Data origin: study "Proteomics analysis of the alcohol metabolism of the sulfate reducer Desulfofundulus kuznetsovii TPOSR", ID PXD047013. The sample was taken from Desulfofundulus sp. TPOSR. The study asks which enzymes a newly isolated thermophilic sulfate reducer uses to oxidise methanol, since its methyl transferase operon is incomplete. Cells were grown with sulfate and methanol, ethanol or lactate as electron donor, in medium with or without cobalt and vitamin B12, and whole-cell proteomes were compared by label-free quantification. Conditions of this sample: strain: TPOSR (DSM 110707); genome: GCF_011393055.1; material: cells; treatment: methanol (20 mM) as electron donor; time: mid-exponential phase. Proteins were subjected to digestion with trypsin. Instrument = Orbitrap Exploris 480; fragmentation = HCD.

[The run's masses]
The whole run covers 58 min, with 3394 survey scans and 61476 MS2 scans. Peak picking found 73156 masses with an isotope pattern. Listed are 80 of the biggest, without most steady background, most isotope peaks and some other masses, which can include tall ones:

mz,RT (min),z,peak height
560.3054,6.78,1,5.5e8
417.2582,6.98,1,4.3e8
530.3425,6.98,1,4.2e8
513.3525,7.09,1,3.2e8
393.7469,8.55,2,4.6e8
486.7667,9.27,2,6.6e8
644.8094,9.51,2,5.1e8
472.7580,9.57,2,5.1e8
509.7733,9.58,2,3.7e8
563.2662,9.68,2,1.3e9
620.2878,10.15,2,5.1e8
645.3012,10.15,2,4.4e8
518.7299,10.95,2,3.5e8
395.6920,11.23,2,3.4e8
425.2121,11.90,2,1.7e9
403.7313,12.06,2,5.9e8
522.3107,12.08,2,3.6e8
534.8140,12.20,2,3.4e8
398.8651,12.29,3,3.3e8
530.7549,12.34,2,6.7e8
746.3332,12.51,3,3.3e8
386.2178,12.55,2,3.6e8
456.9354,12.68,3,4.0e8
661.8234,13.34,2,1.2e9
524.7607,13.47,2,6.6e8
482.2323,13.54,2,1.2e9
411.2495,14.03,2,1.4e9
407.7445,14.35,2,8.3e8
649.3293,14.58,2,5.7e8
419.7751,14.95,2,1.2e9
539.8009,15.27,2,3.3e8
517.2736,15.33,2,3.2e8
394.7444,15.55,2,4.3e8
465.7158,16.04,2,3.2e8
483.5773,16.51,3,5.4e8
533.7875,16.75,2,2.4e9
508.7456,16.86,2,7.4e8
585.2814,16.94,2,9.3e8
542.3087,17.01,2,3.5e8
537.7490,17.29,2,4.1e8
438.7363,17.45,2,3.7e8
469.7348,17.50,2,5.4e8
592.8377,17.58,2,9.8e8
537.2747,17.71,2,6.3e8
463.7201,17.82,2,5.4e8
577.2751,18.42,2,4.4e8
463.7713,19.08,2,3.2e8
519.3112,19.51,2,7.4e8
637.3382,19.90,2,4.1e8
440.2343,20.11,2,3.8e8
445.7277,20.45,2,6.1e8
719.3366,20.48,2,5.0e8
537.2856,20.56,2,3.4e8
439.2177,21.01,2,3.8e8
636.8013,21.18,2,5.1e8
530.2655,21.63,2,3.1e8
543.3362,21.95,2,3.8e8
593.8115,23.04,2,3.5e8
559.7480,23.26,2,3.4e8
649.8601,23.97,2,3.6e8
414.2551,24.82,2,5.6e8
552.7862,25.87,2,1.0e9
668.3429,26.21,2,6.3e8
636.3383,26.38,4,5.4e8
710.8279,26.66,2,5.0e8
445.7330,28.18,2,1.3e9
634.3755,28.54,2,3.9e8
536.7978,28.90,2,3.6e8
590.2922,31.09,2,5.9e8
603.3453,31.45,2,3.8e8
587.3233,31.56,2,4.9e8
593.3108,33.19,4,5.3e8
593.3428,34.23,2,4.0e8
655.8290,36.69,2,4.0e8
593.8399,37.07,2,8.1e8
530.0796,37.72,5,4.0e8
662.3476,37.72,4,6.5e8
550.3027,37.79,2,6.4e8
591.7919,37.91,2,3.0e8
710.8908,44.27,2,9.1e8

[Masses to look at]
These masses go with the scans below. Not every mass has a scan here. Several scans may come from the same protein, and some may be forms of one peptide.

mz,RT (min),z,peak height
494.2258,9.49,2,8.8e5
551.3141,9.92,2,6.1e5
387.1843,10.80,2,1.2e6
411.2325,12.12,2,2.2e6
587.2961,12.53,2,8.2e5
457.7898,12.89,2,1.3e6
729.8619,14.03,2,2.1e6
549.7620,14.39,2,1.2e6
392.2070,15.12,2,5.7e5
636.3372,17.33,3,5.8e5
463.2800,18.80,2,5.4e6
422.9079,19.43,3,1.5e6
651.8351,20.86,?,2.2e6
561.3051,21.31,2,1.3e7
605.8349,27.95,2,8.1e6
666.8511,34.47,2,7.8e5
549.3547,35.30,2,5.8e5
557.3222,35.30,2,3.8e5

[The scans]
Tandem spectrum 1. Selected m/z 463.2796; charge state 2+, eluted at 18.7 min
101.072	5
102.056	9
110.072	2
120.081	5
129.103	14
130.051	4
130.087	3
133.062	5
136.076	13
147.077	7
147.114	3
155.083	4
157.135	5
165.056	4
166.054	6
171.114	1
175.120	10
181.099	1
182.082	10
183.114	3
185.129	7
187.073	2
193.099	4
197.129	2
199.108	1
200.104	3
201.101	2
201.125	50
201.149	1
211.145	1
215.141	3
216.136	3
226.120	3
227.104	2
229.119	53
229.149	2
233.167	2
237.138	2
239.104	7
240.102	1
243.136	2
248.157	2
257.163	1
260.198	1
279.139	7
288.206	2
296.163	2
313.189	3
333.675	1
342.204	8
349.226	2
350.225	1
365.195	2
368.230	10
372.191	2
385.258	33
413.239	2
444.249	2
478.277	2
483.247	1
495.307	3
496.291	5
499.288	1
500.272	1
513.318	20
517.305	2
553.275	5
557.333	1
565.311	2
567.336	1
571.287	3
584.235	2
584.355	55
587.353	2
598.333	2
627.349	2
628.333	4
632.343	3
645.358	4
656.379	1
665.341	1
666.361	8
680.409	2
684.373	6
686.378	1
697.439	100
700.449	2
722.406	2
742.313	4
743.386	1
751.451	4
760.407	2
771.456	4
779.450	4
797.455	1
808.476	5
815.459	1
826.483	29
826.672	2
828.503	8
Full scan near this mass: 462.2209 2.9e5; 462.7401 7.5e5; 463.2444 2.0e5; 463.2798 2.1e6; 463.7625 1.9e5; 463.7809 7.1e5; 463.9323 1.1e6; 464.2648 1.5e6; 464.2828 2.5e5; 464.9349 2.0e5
First choice: VELAQPLR
Posterior probability: 0.99
Competing matches: none found
Ion assignments:
175.120	y(1)
288.206	y(2)
385.258	y(3)
513.318	y(4)
257.163	y(4)^2+
584.355	y(5)
697.439	y(6)
349.226	y(6)^2+
826.483	y(7)
229.119	b(2)
342.204	b(3)
413.239	b(4)
368.230	y(3)-NH3
495.307	y(4)-H2O
496.291	y(4)-NH3
680.409	y(6)-NH3
808.476	y(7)-H2O
201.125	a(2)
157.135	internal LA-CO
185.129	internal LA
200.104	internal AQ
211.145	internal PL
215.141	internal EL-CO
226.120	internal QP
243.136	internal EL
313.189	internal LAQ
101.072	imm(Q)
102.056	imm(E)

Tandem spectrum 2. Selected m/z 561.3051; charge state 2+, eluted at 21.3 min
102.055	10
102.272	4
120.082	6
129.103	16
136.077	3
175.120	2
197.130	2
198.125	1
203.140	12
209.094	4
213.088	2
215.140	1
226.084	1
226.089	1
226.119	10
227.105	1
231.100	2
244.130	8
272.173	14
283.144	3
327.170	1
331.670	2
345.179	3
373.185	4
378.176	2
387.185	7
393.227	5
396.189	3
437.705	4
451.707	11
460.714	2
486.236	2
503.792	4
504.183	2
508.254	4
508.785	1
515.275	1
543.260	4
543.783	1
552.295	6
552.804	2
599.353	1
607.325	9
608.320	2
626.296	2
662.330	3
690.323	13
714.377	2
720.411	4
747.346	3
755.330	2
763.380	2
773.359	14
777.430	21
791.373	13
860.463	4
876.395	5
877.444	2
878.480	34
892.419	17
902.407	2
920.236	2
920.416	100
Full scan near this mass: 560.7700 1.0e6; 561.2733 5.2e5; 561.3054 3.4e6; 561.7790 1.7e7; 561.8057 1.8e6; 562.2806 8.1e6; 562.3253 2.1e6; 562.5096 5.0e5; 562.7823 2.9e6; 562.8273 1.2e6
First choice: DKTGLVDFAR
Posterior probability: 0.99
Competing matches: none found
Ion assignments:
175.120	y(1)
393.227	y(3)
508.254	y(4)
607.325	y(5)
720.411	y(6)
777.430	y(7)
878.480	y(8)
503.792	y(9)^2+
244.130	b(2)
345.179	b(3)
860.463	y(8)-H2O
226.119	b(2)-H2O
227.105	b(2)-NH3
327.170	b(3)-H2O
552.295	precursor-H2O^2+
120.082	imm(F)

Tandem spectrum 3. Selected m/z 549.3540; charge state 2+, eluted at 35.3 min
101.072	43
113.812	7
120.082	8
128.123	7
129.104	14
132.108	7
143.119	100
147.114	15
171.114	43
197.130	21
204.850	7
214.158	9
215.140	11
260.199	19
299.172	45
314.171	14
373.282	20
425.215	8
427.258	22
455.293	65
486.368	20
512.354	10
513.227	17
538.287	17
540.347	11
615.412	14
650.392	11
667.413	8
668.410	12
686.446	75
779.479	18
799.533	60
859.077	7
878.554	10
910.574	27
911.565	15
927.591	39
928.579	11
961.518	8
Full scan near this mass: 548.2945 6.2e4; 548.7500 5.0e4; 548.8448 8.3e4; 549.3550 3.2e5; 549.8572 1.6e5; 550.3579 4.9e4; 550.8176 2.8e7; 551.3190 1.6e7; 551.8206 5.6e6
First choice: AVQIAELLIK
Posterior probability: 0.99
Competing matches: none found
Ion assignments:
147.114	y(1)
260.199	y(2)
373.282	y(3)
486.368	y(4)
615.412	y(5)
686.446	y(6)
799.533	y(7)
927.591	y(8)
171.114	b(2)
299.172	b(3)
129.104	y(1)-H2O
910.574	y(8)-NH3
455.293	y(8)-H2O^2+
143.119	a(2)
540.347	precursor-H2O^2+
314.171	internal IAE
427.258	internal IAEL
101.072	imm(Q)

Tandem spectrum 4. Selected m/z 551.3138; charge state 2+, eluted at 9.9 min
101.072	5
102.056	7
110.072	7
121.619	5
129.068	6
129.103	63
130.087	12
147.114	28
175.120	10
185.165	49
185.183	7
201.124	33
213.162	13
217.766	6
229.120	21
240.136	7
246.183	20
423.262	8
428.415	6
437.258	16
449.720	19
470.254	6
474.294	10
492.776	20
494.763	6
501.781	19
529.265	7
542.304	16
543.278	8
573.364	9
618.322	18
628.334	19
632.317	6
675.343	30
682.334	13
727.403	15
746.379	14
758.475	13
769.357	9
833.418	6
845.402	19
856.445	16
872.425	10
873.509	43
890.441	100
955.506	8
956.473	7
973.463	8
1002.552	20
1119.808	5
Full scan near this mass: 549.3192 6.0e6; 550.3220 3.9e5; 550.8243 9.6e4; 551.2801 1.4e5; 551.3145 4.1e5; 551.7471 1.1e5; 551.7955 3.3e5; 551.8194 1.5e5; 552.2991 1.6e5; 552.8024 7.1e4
First choice: VEDGKVVEVK
Posterior probability: 0.99
Competing matches: none found
Ion assignments:
147.114	y(1)
246.183	y(2)
474.294	y(4)
573.364	y(5)
758.475	y(7)
873.509	y(8)
437.258	y(8)^2+
1002.552	y(9)
501.781	y(9)^2+
229.120	b(2)
529.265	b(5)
628.334	b(6)
727.403	b(7)
856.445	b(8)
955.506	b(9)
129.103	y(1)-H2O
130.087	y(1)-NH3
492.776	y(9)-H2O^2+
201.124	a(2)
542.304	precursor-H2O^2+
102.056	imm(E)

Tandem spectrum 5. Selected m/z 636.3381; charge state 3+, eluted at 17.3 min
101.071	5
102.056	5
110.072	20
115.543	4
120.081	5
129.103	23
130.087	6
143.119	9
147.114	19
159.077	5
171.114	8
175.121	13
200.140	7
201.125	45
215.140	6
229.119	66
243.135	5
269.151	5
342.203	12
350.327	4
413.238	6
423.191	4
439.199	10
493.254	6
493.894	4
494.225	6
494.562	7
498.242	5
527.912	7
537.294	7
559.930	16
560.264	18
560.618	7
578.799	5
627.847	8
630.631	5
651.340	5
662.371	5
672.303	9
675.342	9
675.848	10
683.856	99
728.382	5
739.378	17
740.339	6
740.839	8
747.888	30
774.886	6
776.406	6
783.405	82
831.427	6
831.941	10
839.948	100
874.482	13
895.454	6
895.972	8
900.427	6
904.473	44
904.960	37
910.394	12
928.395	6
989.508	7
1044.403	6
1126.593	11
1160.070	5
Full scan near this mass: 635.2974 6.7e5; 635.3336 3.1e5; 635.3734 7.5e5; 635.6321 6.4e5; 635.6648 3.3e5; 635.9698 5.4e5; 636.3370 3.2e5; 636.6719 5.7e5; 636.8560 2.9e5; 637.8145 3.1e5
Relative to scan 1, the neutral mass is about 981.45 Da heavier. Shared peaks include scan 1's b(2), b(3), b(4) and y(1). Moved by the same mass, divided by the ion's charge: that scan's y(4)^2+ to 747.888 (y(12)^2+ here), y(6)^2+ to 839.948 (y(14)^2+ here).
First choice: VELAQPLRYGENPHQR
Posterior probability: 0.99
Competing matches: none found
Ion assignments:
175.121	y(1)
537.294	y(4)
269.151	y(4)^2+
651.340	y(5)
683.856	y(11)^2+
747.888	y(12)^2+
783.405	y(13)^2+
839.948	y(14)^2+
904.473	y(15)^2+
229.119	b(2)
342.203	b(3)
413.238	b(4)
675.342	y(11)-NH3^2+
739.378	y(12)-NH3^2+
774.886	y(13)-NH3^2+
831.427	y(14)-NH3^2+
895.454	y(15)-H2O^2+
201.125	a(2)
215.140	internal EL-CO
243.135	internal EL
101.071	imm(Q)
102.056	imm(E)
110.072	imm(H)
675.848	y(11)-NH3^2+ iso1

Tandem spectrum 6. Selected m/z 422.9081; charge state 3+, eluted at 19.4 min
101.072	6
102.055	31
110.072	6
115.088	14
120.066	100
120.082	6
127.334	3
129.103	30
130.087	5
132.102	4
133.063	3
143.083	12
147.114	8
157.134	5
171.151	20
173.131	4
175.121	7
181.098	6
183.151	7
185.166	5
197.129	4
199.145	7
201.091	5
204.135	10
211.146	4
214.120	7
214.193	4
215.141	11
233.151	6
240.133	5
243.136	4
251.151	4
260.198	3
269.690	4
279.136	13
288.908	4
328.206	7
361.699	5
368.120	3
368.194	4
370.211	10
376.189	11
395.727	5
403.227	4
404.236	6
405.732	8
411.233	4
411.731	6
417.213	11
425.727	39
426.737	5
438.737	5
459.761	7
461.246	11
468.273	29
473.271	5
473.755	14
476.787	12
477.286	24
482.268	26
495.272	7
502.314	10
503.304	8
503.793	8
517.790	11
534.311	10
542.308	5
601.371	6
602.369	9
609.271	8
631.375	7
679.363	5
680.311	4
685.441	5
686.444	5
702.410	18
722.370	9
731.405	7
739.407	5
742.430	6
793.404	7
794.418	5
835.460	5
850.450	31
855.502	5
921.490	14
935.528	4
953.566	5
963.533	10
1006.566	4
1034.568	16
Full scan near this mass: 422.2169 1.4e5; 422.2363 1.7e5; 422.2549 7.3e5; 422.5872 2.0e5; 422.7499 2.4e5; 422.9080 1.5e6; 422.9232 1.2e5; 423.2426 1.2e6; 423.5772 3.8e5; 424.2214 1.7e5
First choice: KILHDDQLAIT
Posterior probability: 0.98
Competing matches: none found
Ion assignments:
120.066	y(1)
233.151	y(2)
361.699	b(6)^2+
850.450	b(7)
425.727	b(7)^2+
963.533	b(8)
482.268	b(8)^2+
1034.568	b(9)
517.790	b(9)^2+
102.055	y(1)-H2O
215.141	y(2)-H2O
417.213	b(7)-NH3^2+
473.271	b(8)-H2O^2+
473.755	b(8)-NH3^2+
214.193	a(2)
368.120	internal HDD
101.072	imm(Q)
110.072	imm(H)

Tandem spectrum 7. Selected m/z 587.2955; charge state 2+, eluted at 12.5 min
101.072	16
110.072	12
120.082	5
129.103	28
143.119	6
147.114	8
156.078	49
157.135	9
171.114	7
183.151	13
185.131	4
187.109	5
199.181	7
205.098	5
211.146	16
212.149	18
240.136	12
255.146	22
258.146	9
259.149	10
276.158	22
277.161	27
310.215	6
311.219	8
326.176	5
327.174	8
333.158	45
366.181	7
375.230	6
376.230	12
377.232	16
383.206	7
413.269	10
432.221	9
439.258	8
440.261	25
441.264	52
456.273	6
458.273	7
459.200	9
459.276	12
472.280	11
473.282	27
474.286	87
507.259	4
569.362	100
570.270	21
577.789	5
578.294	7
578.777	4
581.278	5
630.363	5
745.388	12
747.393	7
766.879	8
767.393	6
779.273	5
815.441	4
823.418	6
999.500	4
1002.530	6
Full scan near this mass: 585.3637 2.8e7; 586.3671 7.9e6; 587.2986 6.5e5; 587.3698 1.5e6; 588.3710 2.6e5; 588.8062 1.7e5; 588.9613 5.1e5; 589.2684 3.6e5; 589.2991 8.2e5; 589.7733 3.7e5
First choice: unassigned

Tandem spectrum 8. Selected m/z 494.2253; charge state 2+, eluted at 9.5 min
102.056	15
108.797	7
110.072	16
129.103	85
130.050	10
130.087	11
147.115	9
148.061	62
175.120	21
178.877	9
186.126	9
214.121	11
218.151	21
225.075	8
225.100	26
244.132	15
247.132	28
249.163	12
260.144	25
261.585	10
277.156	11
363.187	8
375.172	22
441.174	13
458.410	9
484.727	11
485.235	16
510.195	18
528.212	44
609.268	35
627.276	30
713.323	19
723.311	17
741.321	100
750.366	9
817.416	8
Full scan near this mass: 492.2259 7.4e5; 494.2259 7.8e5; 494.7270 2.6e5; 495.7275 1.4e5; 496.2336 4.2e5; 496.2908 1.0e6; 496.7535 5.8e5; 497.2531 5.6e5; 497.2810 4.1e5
First choice: SHSESVNVE
Posterior probability: 0.99
Competing matches: none found
Ion assignments:
148.061	y(1)
247.132	y(2)
225.100	b(2)
441.174	b(4)
528.212	b(5)
627.276	b(6)
741.321	b(7)
130.050	y(1)-H2O
510.195	b(5)-H2O
609.268	b(6)-H2O
723.311	b(7)-H2O
713.323	a(7)
186.126	internal VN-CO
214.121	internal VN
102.056	imm(E)
110.072	imm(H)

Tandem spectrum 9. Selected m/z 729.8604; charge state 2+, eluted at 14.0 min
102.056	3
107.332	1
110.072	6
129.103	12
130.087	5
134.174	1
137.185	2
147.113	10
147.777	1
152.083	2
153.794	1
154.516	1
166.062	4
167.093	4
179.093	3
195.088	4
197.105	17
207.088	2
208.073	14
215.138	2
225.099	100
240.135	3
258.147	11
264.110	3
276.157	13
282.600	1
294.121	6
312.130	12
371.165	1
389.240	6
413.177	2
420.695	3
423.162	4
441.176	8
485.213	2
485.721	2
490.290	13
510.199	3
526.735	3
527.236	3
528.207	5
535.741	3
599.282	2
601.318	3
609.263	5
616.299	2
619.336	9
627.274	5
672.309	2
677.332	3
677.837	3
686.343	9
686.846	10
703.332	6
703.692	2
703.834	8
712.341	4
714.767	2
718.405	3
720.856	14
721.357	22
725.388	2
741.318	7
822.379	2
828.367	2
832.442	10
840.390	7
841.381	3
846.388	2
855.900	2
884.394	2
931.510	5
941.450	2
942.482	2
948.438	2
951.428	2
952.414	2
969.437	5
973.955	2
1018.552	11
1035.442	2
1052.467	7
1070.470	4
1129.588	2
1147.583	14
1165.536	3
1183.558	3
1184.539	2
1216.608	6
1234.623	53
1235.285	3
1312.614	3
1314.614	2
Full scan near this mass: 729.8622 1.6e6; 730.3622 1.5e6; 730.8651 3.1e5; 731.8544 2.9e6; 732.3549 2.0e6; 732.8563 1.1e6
Against scan 8, the neutral mass is about 471.27 Da heavier. The peaks in common include scan 8's b(2), b(4), b(5), b(6) and b(7). Shifted by that mass: scan 8's y(1) to 619.336 (y(5) here), y(2) to 718.405 (y(6) here).
First choice: SHSESVNVETIEK
Posterior probability: 0.99
Competing matches: none found
Ion assignments:
147.113	y(1)
276.157	y(2)
389.240	y(3)
490.290	y(4)
619.336	y(5)
718.405	y(6)
832.442	y(7)
931.510	y(8)
1018.552	y(9)
1147.583	y(10)
1234.623	y(11)
686.343	y(12)^2+
225.099	b(2)
312.130	b(3)
441.176	b(4)
528.207	b(5)
627.274	b(6)
741.318	b(7)
371.165	b(7)^2+
840.390	b(8)
420.695	b(8)^2+
969.437	b(9)
485.213	b(9)^2+
1070.470	b(10)
535.741	b(10)^2+
1183.558	b(11)
1312.614	b(12)
129.103	y(1)-H2O
130.087	y(1)-NH3
258.147	y(2)-H2O
601.318	y(5)-H2O
1129.588	y(10)-H2O
1216.608	y(11)-H2O
677.332	y(12)-H2O^2+
677.837	y(12)-NH3^2+
207.088	b(2)-H2O
294.121	b(3)-H2O
423.162	b(4)-H2O
510.199	b(5)-H2O
609.263	b(6)-H2O
822.379	b(8)-H2O
951.428	b(9)-H2O
952.414	b(9)-NH3
1052.467	b(10)-H2O
526.735	b(10)-H2O^2+
527.236	b(10)-NH3^2+
1165.536	b(11)-H2O
197.105	a(2)
413.177	a(4)
599.282	a(6)
720.856	precursor-H2O^2+
721.357	precursor-NH3^2+
215.138	internal TI
102.056	imm(E)
110.072	imm(H)
686.846	y(12)^2+ iso1

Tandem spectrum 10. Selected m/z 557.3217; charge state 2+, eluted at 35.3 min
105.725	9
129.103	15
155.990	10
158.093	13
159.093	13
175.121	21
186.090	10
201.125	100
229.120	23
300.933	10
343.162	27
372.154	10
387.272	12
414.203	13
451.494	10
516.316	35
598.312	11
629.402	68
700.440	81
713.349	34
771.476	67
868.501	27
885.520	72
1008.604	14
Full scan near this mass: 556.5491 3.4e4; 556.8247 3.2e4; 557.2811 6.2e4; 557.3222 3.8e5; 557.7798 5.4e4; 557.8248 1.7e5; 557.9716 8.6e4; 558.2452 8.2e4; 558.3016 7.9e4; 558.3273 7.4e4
First choice: DLNAALELVR
Posterior probability: 0.99
Competing matches: none found
Ion assignments:
175.121	y(1)
387.272	y(3)
516.316	y(4)
629.402	y(5)
700.440	y(6)
771.476	y(7)
885.520	y(8)
229.120	b(2)
343.162	b(3)
414.203	b(4)
598.312	b(6)
158.093	y(1)-NH3
868.501	y(8)-NH3
201.125	a(2)
186.090	internal NA

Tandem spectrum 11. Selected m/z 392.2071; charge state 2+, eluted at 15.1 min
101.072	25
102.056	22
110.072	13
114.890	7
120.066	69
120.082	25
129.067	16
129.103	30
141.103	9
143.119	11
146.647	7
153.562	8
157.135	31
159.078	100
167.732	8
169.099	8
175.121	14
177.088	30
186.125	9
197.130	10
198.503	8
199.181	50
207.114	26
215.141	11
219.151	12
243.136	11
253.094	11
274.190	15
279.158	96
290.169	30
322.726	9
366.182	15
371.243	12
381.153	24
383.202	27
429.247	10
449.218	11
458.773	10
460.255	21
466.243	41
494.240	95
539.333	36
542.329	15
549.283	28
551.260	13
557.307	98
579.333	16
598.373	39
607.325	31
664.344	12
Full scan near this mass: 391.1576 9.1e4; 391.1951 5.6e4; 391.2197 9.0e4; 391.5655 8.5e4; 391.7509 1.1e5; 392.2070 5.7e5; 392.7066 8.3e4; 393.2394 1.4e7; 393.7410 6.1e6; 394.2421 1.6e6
First choice: GADHLIGT
Posterior probability: 0.98
Competing matches: none found
Ion assignments:
120.066	y(1)
177.088	y(2)
290.169	y(3)
129.067	b(2)
381.153	b(4)
494.240	b(5)
607.325	b(6)
664.344	b(7)
102.056	y(1)-H2O
159.078	y(2)-H2O
101.072	a(2)
466.243	a(5)
383.202	precursor-H2O^2+
366.182	internal DHL
110.072	imm(H)

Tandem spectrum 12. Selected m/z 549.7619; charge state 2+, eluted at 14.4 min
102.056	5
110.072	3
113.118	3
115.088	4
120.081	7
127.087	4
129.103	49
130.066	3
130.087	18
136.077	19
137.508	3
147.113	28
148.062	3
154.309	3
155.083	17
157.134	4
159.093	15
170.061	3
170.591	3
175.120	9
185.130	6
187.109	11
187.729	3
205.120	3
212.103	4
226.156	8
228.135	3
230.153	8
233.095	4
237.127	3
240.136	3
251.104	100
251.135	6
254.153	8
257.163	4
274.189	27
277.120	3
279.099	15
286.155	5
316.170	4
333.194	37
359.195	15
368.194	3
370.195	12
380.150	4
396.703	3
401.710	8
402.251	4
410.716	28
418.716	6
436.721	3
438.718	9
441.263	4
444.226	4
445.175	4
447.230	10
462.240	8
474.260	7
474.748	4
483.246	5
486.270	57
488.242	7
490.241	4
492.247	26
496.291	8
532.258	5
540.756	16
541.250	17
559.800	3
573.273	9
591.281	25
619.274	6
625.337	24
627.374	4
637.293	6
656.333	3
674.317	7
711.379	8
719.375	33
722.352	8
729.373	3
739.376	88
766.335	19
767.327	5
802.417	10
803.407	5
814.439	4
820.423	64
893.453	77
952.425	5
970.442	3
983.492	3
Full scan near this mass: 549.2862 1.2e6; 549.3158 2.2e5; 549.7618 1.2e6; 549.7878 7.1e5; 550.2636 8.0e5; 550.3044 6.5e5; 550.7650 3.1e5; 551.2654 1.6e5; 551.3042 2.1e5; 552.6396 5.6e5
First choice: DYTKEEWK
Posterior probability: 0.99
Competing matches: none found
Ion assignments:
147.113	y(1)
333.194	y(2)
462.240	y(3)
591.281	y(4)
719.375	y(5)
820.423	y(6)
410.716	y(6)^2+
983.492	y(7)
492.247	y(7)^2+
279.099	b(2)
380.150	b(3)
637.293	b(5)
766.335	b(6)
129.103	y(1)-H2O
130.087	y(1)-NH3
316.170	y(2)-NH3
444.226	y(3)-H2O
573.273	y(4)-H2O
802.417	y(6)-H2O
803.407	y(6)-NH3
401.710	y(6)-H2O^2+
483.246	y(7)-H2O^2+
619.274	b(5)-H2O
251.104	a(2)
540.756	precursor-H2O^2+
541.250	precursor-NH3^2+
230.153	internal TK
359.195	internal TKE
445.175	internal EEW
102.056	imm(E)
136.077	imm(Y)
159.093	imm(W)

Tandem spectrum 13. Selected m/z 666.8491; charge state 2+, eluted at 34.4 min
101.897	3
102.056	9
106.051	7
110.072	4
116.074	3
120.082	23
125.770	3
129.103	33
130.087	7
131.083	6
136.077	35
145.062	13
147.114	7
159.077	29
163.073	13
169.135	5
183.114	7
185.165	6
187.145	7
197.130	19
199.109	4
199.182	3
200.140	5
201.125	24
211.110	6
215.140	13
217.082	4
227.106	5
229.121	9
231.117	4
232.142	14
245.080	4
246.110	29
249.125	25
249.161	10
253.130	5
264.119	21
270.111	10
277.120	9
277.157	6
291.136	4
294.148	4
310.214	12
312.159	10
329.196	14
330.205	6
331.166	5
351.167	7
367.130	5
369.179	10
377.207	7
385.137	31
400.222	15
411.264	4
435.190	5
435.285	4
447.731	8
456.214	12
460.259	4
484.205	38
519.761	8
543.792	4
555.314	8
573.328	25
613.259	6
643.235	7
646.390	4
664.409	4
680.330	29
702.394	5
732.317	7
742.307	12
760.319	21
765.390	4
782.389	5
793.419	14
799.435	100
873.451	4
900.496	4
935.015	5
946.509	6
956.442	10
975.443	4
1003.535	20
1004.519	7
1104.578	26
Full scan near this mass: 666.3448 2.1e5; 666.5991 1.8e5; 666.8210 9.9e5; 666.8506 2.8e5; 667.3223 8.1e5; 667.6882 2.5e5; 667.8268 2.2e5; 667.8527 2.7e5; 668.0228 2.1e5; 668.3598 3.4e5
First choice: EVTGFPEILDGR
Posterior probability: 0.99
Competing matches: none found
Ion assignments:
232.142	y(2)
460.259	y(4)
702.394	y(6)
799.435	y(7)
400.222	y(7)^2+
946.509	y(8)
1003.535	y(9)
1104.578	y(10)
229.121	b(2)
873.451	b(8)
543.792	y(10)-H2O^2+
211.110	b(2)-H2O
312.159	b(3)-H2O
369.179	b(4)-H2O
102.056	a(1)
201.125	a(2)
120.082	imm(F)

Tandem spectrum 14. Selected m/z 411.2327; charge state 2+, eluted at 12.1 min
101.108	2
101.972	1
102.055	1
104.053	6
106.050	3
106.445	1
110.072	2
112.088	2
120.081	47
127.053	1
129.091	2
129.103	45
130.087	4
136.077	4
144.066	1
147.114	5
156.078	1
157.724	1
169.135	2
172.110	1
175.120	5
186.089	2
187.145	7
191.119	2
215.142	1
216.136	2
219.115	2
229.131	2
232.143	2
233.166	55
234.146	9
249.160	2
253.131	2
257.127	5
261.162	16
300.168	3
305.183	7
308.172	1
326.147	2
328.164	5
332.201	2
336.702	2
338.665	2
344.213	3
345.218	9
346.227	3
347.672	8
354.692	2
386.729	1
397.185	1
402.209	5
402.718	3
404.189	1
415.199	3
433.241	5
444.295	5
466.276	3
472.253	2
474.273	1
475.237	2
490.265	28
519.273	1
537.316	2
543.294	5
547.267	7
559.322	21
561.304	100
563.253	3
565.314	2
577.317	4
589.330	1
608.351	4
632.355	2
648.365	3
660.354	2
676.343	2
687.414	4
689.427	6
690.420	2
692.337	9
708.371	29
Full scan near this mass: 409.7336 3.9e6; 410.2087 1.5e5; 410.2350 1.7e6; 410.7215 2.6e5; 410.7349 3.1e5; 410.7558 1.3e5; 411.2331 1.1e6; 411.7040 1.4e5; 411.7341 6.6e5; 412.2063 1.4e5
First choice: LFAGGAASK
Posterior probability: 0.99
Competing matches: none found
Ion assignments:
147.114	y(1)
234.146	y(2)
305.183	y(3)
433.241	y(5)
490.265	y(6)
561.304	y(7)
708.371	y(8)
354.692	y(8)^2+
261.162	b(2)
332.201	b(3)
129.103	y(1)-H2O
130.087	y(1)-NH3
216.136	y(2)-H2O
472.253	y(6)-H2O
543.294	y(7)-H2O
233.166	a(2)
402.718	precursor-NH3^2+
186.089	internal AGG
191.119	internal FA-CO
219.115	internal FA
257.127	internal AGGA
101.108	imm(K)
120.081	imm(F)

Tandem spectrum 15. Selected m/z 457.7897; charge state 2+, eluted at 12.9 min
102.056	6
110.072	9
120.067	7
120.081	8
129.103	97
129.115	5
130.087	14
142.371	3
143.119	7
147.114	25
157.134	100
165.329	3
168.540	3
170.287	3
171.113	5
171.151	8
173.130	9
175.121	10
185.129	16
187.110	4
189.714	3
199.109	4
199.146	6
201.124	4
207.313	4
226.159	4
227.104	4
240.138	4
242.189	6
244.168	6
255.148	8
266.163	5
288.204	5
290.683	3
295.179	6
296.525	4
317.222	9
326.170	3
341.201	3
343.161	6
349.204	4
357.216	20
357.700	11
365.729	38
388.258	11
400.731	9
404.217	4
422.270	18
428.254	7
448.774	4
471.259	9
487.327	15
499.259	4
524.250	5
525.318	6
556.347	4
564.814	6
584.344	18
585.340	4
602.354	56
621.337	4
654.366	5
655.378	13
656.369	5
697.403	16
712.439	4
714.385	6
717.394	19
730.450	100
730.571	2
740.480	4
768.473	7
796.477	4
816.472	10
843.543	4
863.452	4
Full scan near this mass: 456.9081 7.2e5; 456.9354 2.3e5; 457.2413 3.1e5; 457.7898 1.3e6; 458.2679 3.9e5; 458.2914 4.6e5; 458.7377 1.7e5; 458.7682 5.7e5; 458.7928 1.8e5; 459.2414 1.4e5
First choice: AIKDVAGIK
Posterior probability: 0.99
Competing matches: none found
Ion assignments:
147.114	y(1)
317.222	y(3)
388.258	y(4)
487.327	y(5)
244.168	y(5)^2+
602.354	y(6)
730.450	y(7)
365.729	y(7)^2+
843.543	y(8)
422.270	y(8)^2+
185.129	b(2)
428.254	b(4)
655.378	b(7)
768.473	b(8)
129.103	y(1)-H2O
130.087	y(1)-NH3
242.189	y(2)-H2O
584.344	y(6)-H2O
585.340	y(6)-NH3
712.439	y(7)-H2O
357.216	y(7)-NH3^2+
290.683	b(6)-H2O^2+
157.134	a(2)
143.119	internal VA-CO
171.113	internal VA
343.161	internal DVAG

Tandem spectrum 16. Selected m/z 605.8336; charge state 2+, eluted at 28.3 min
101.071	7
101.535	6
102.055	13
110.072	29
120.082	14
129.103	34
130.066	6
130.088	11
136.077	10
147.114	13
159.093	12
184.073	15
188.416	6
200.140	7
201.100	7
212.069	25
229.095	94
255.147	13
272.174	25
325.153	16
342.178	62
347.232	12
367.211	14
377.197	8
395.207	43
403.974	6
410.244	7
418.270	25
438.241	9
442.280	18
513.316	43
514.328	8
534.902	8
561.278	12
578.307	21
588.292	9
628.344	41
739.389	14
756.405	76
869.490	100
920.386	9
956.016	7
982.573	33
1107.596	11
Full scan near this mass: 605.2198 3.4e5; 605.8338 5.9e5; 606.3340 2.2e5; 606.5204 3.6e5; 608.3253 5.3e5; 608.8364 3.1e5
First choice: NNLLQDAGLPR
Posterior probability: 0.99
Competing matches: none found
Ion assignments:
272.174	y(2)
442.280	y(4)
513.316	y(5)
628.344	y(6)
756.405	y(7)
869.490	y(8)
982.573	y(9)
229.095	b(2)
342.178	b(3)
255.147	y(2)-NH3
212.069	b(2)-NH3
325.153	b(3)-NH3
438.241	b(4)-NH3
201.100	a(2)
101.071	imm(Q)

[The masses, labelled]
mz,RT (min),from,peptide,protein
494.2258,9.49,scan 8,SHSESVNVE,asd
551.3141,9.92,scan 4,VEDGKVVEVK,Anaerobic selenocysteine-containing dehydrogenase (A0A1M6E7A2)
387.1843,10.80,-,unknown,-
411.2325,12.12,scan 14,LFAGGAASK,asd
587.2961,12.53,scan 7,unknown,-
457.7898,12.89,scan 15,AIKDVAGIK,asd
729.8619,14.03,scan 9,SHSESVNVETIEK,asd
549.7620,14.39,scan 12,DYTKEEWK,asd
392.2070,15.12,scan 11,GADHLIGT,Anaerobic selenocysteine-containing dehydrogenase (A0A1M6E7A2)
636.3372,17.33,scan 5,VELAQPLRYGENPHQR,purH
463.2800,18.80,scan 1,VELAQPLR,purH
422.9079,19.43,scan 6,KILHDDQLAIT,asd
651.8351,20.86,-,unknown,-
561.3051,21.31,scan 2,DKTGLVDFAR,purH
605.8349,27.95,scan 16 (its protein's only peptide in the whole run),NNLLQDAGLPR,Coat F domain-containing protein (A0A1M6IJE2) (rests on one peptide)
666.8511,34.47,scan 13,EVTGFPEILDGR,purH
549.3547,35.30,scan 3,AVQIAELLIK,asd
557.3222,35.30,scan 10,DLNAALELVR,purH

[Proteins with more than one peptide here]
- Scans 1, 2, 5, 10 and 13: 5 peptides of Bifunctional purine biosynthesis protein PurH (purH, A0A1M6IV41, Desulfofundulus thermosubterraneus). These scans cover residues 9-18, 49-60, 204-219 and 251-260 of its 510 residues.
- Scans 3, 6, 8, 9, 12, 14 and 15: 7 peptides of Aspartate-semialdehyde dehydrogenase (asd, A0A1M6B6U7, Desulfofundulus thermosubterraneus). These scans cover residues 68-76, 137-145, 203-210, 217-227, 238-250 and 321-330 of its 338 residues.
- Scans 4 and 11: 2 peptides of Anaerobic selenocysteine-containing dehydrogenase (SAMN02745219_01130, A0A1M6E7A2, Desulfofundulus thermosubterraneus). These scans cover residues 24-33 and 50-57 of its 715 residues.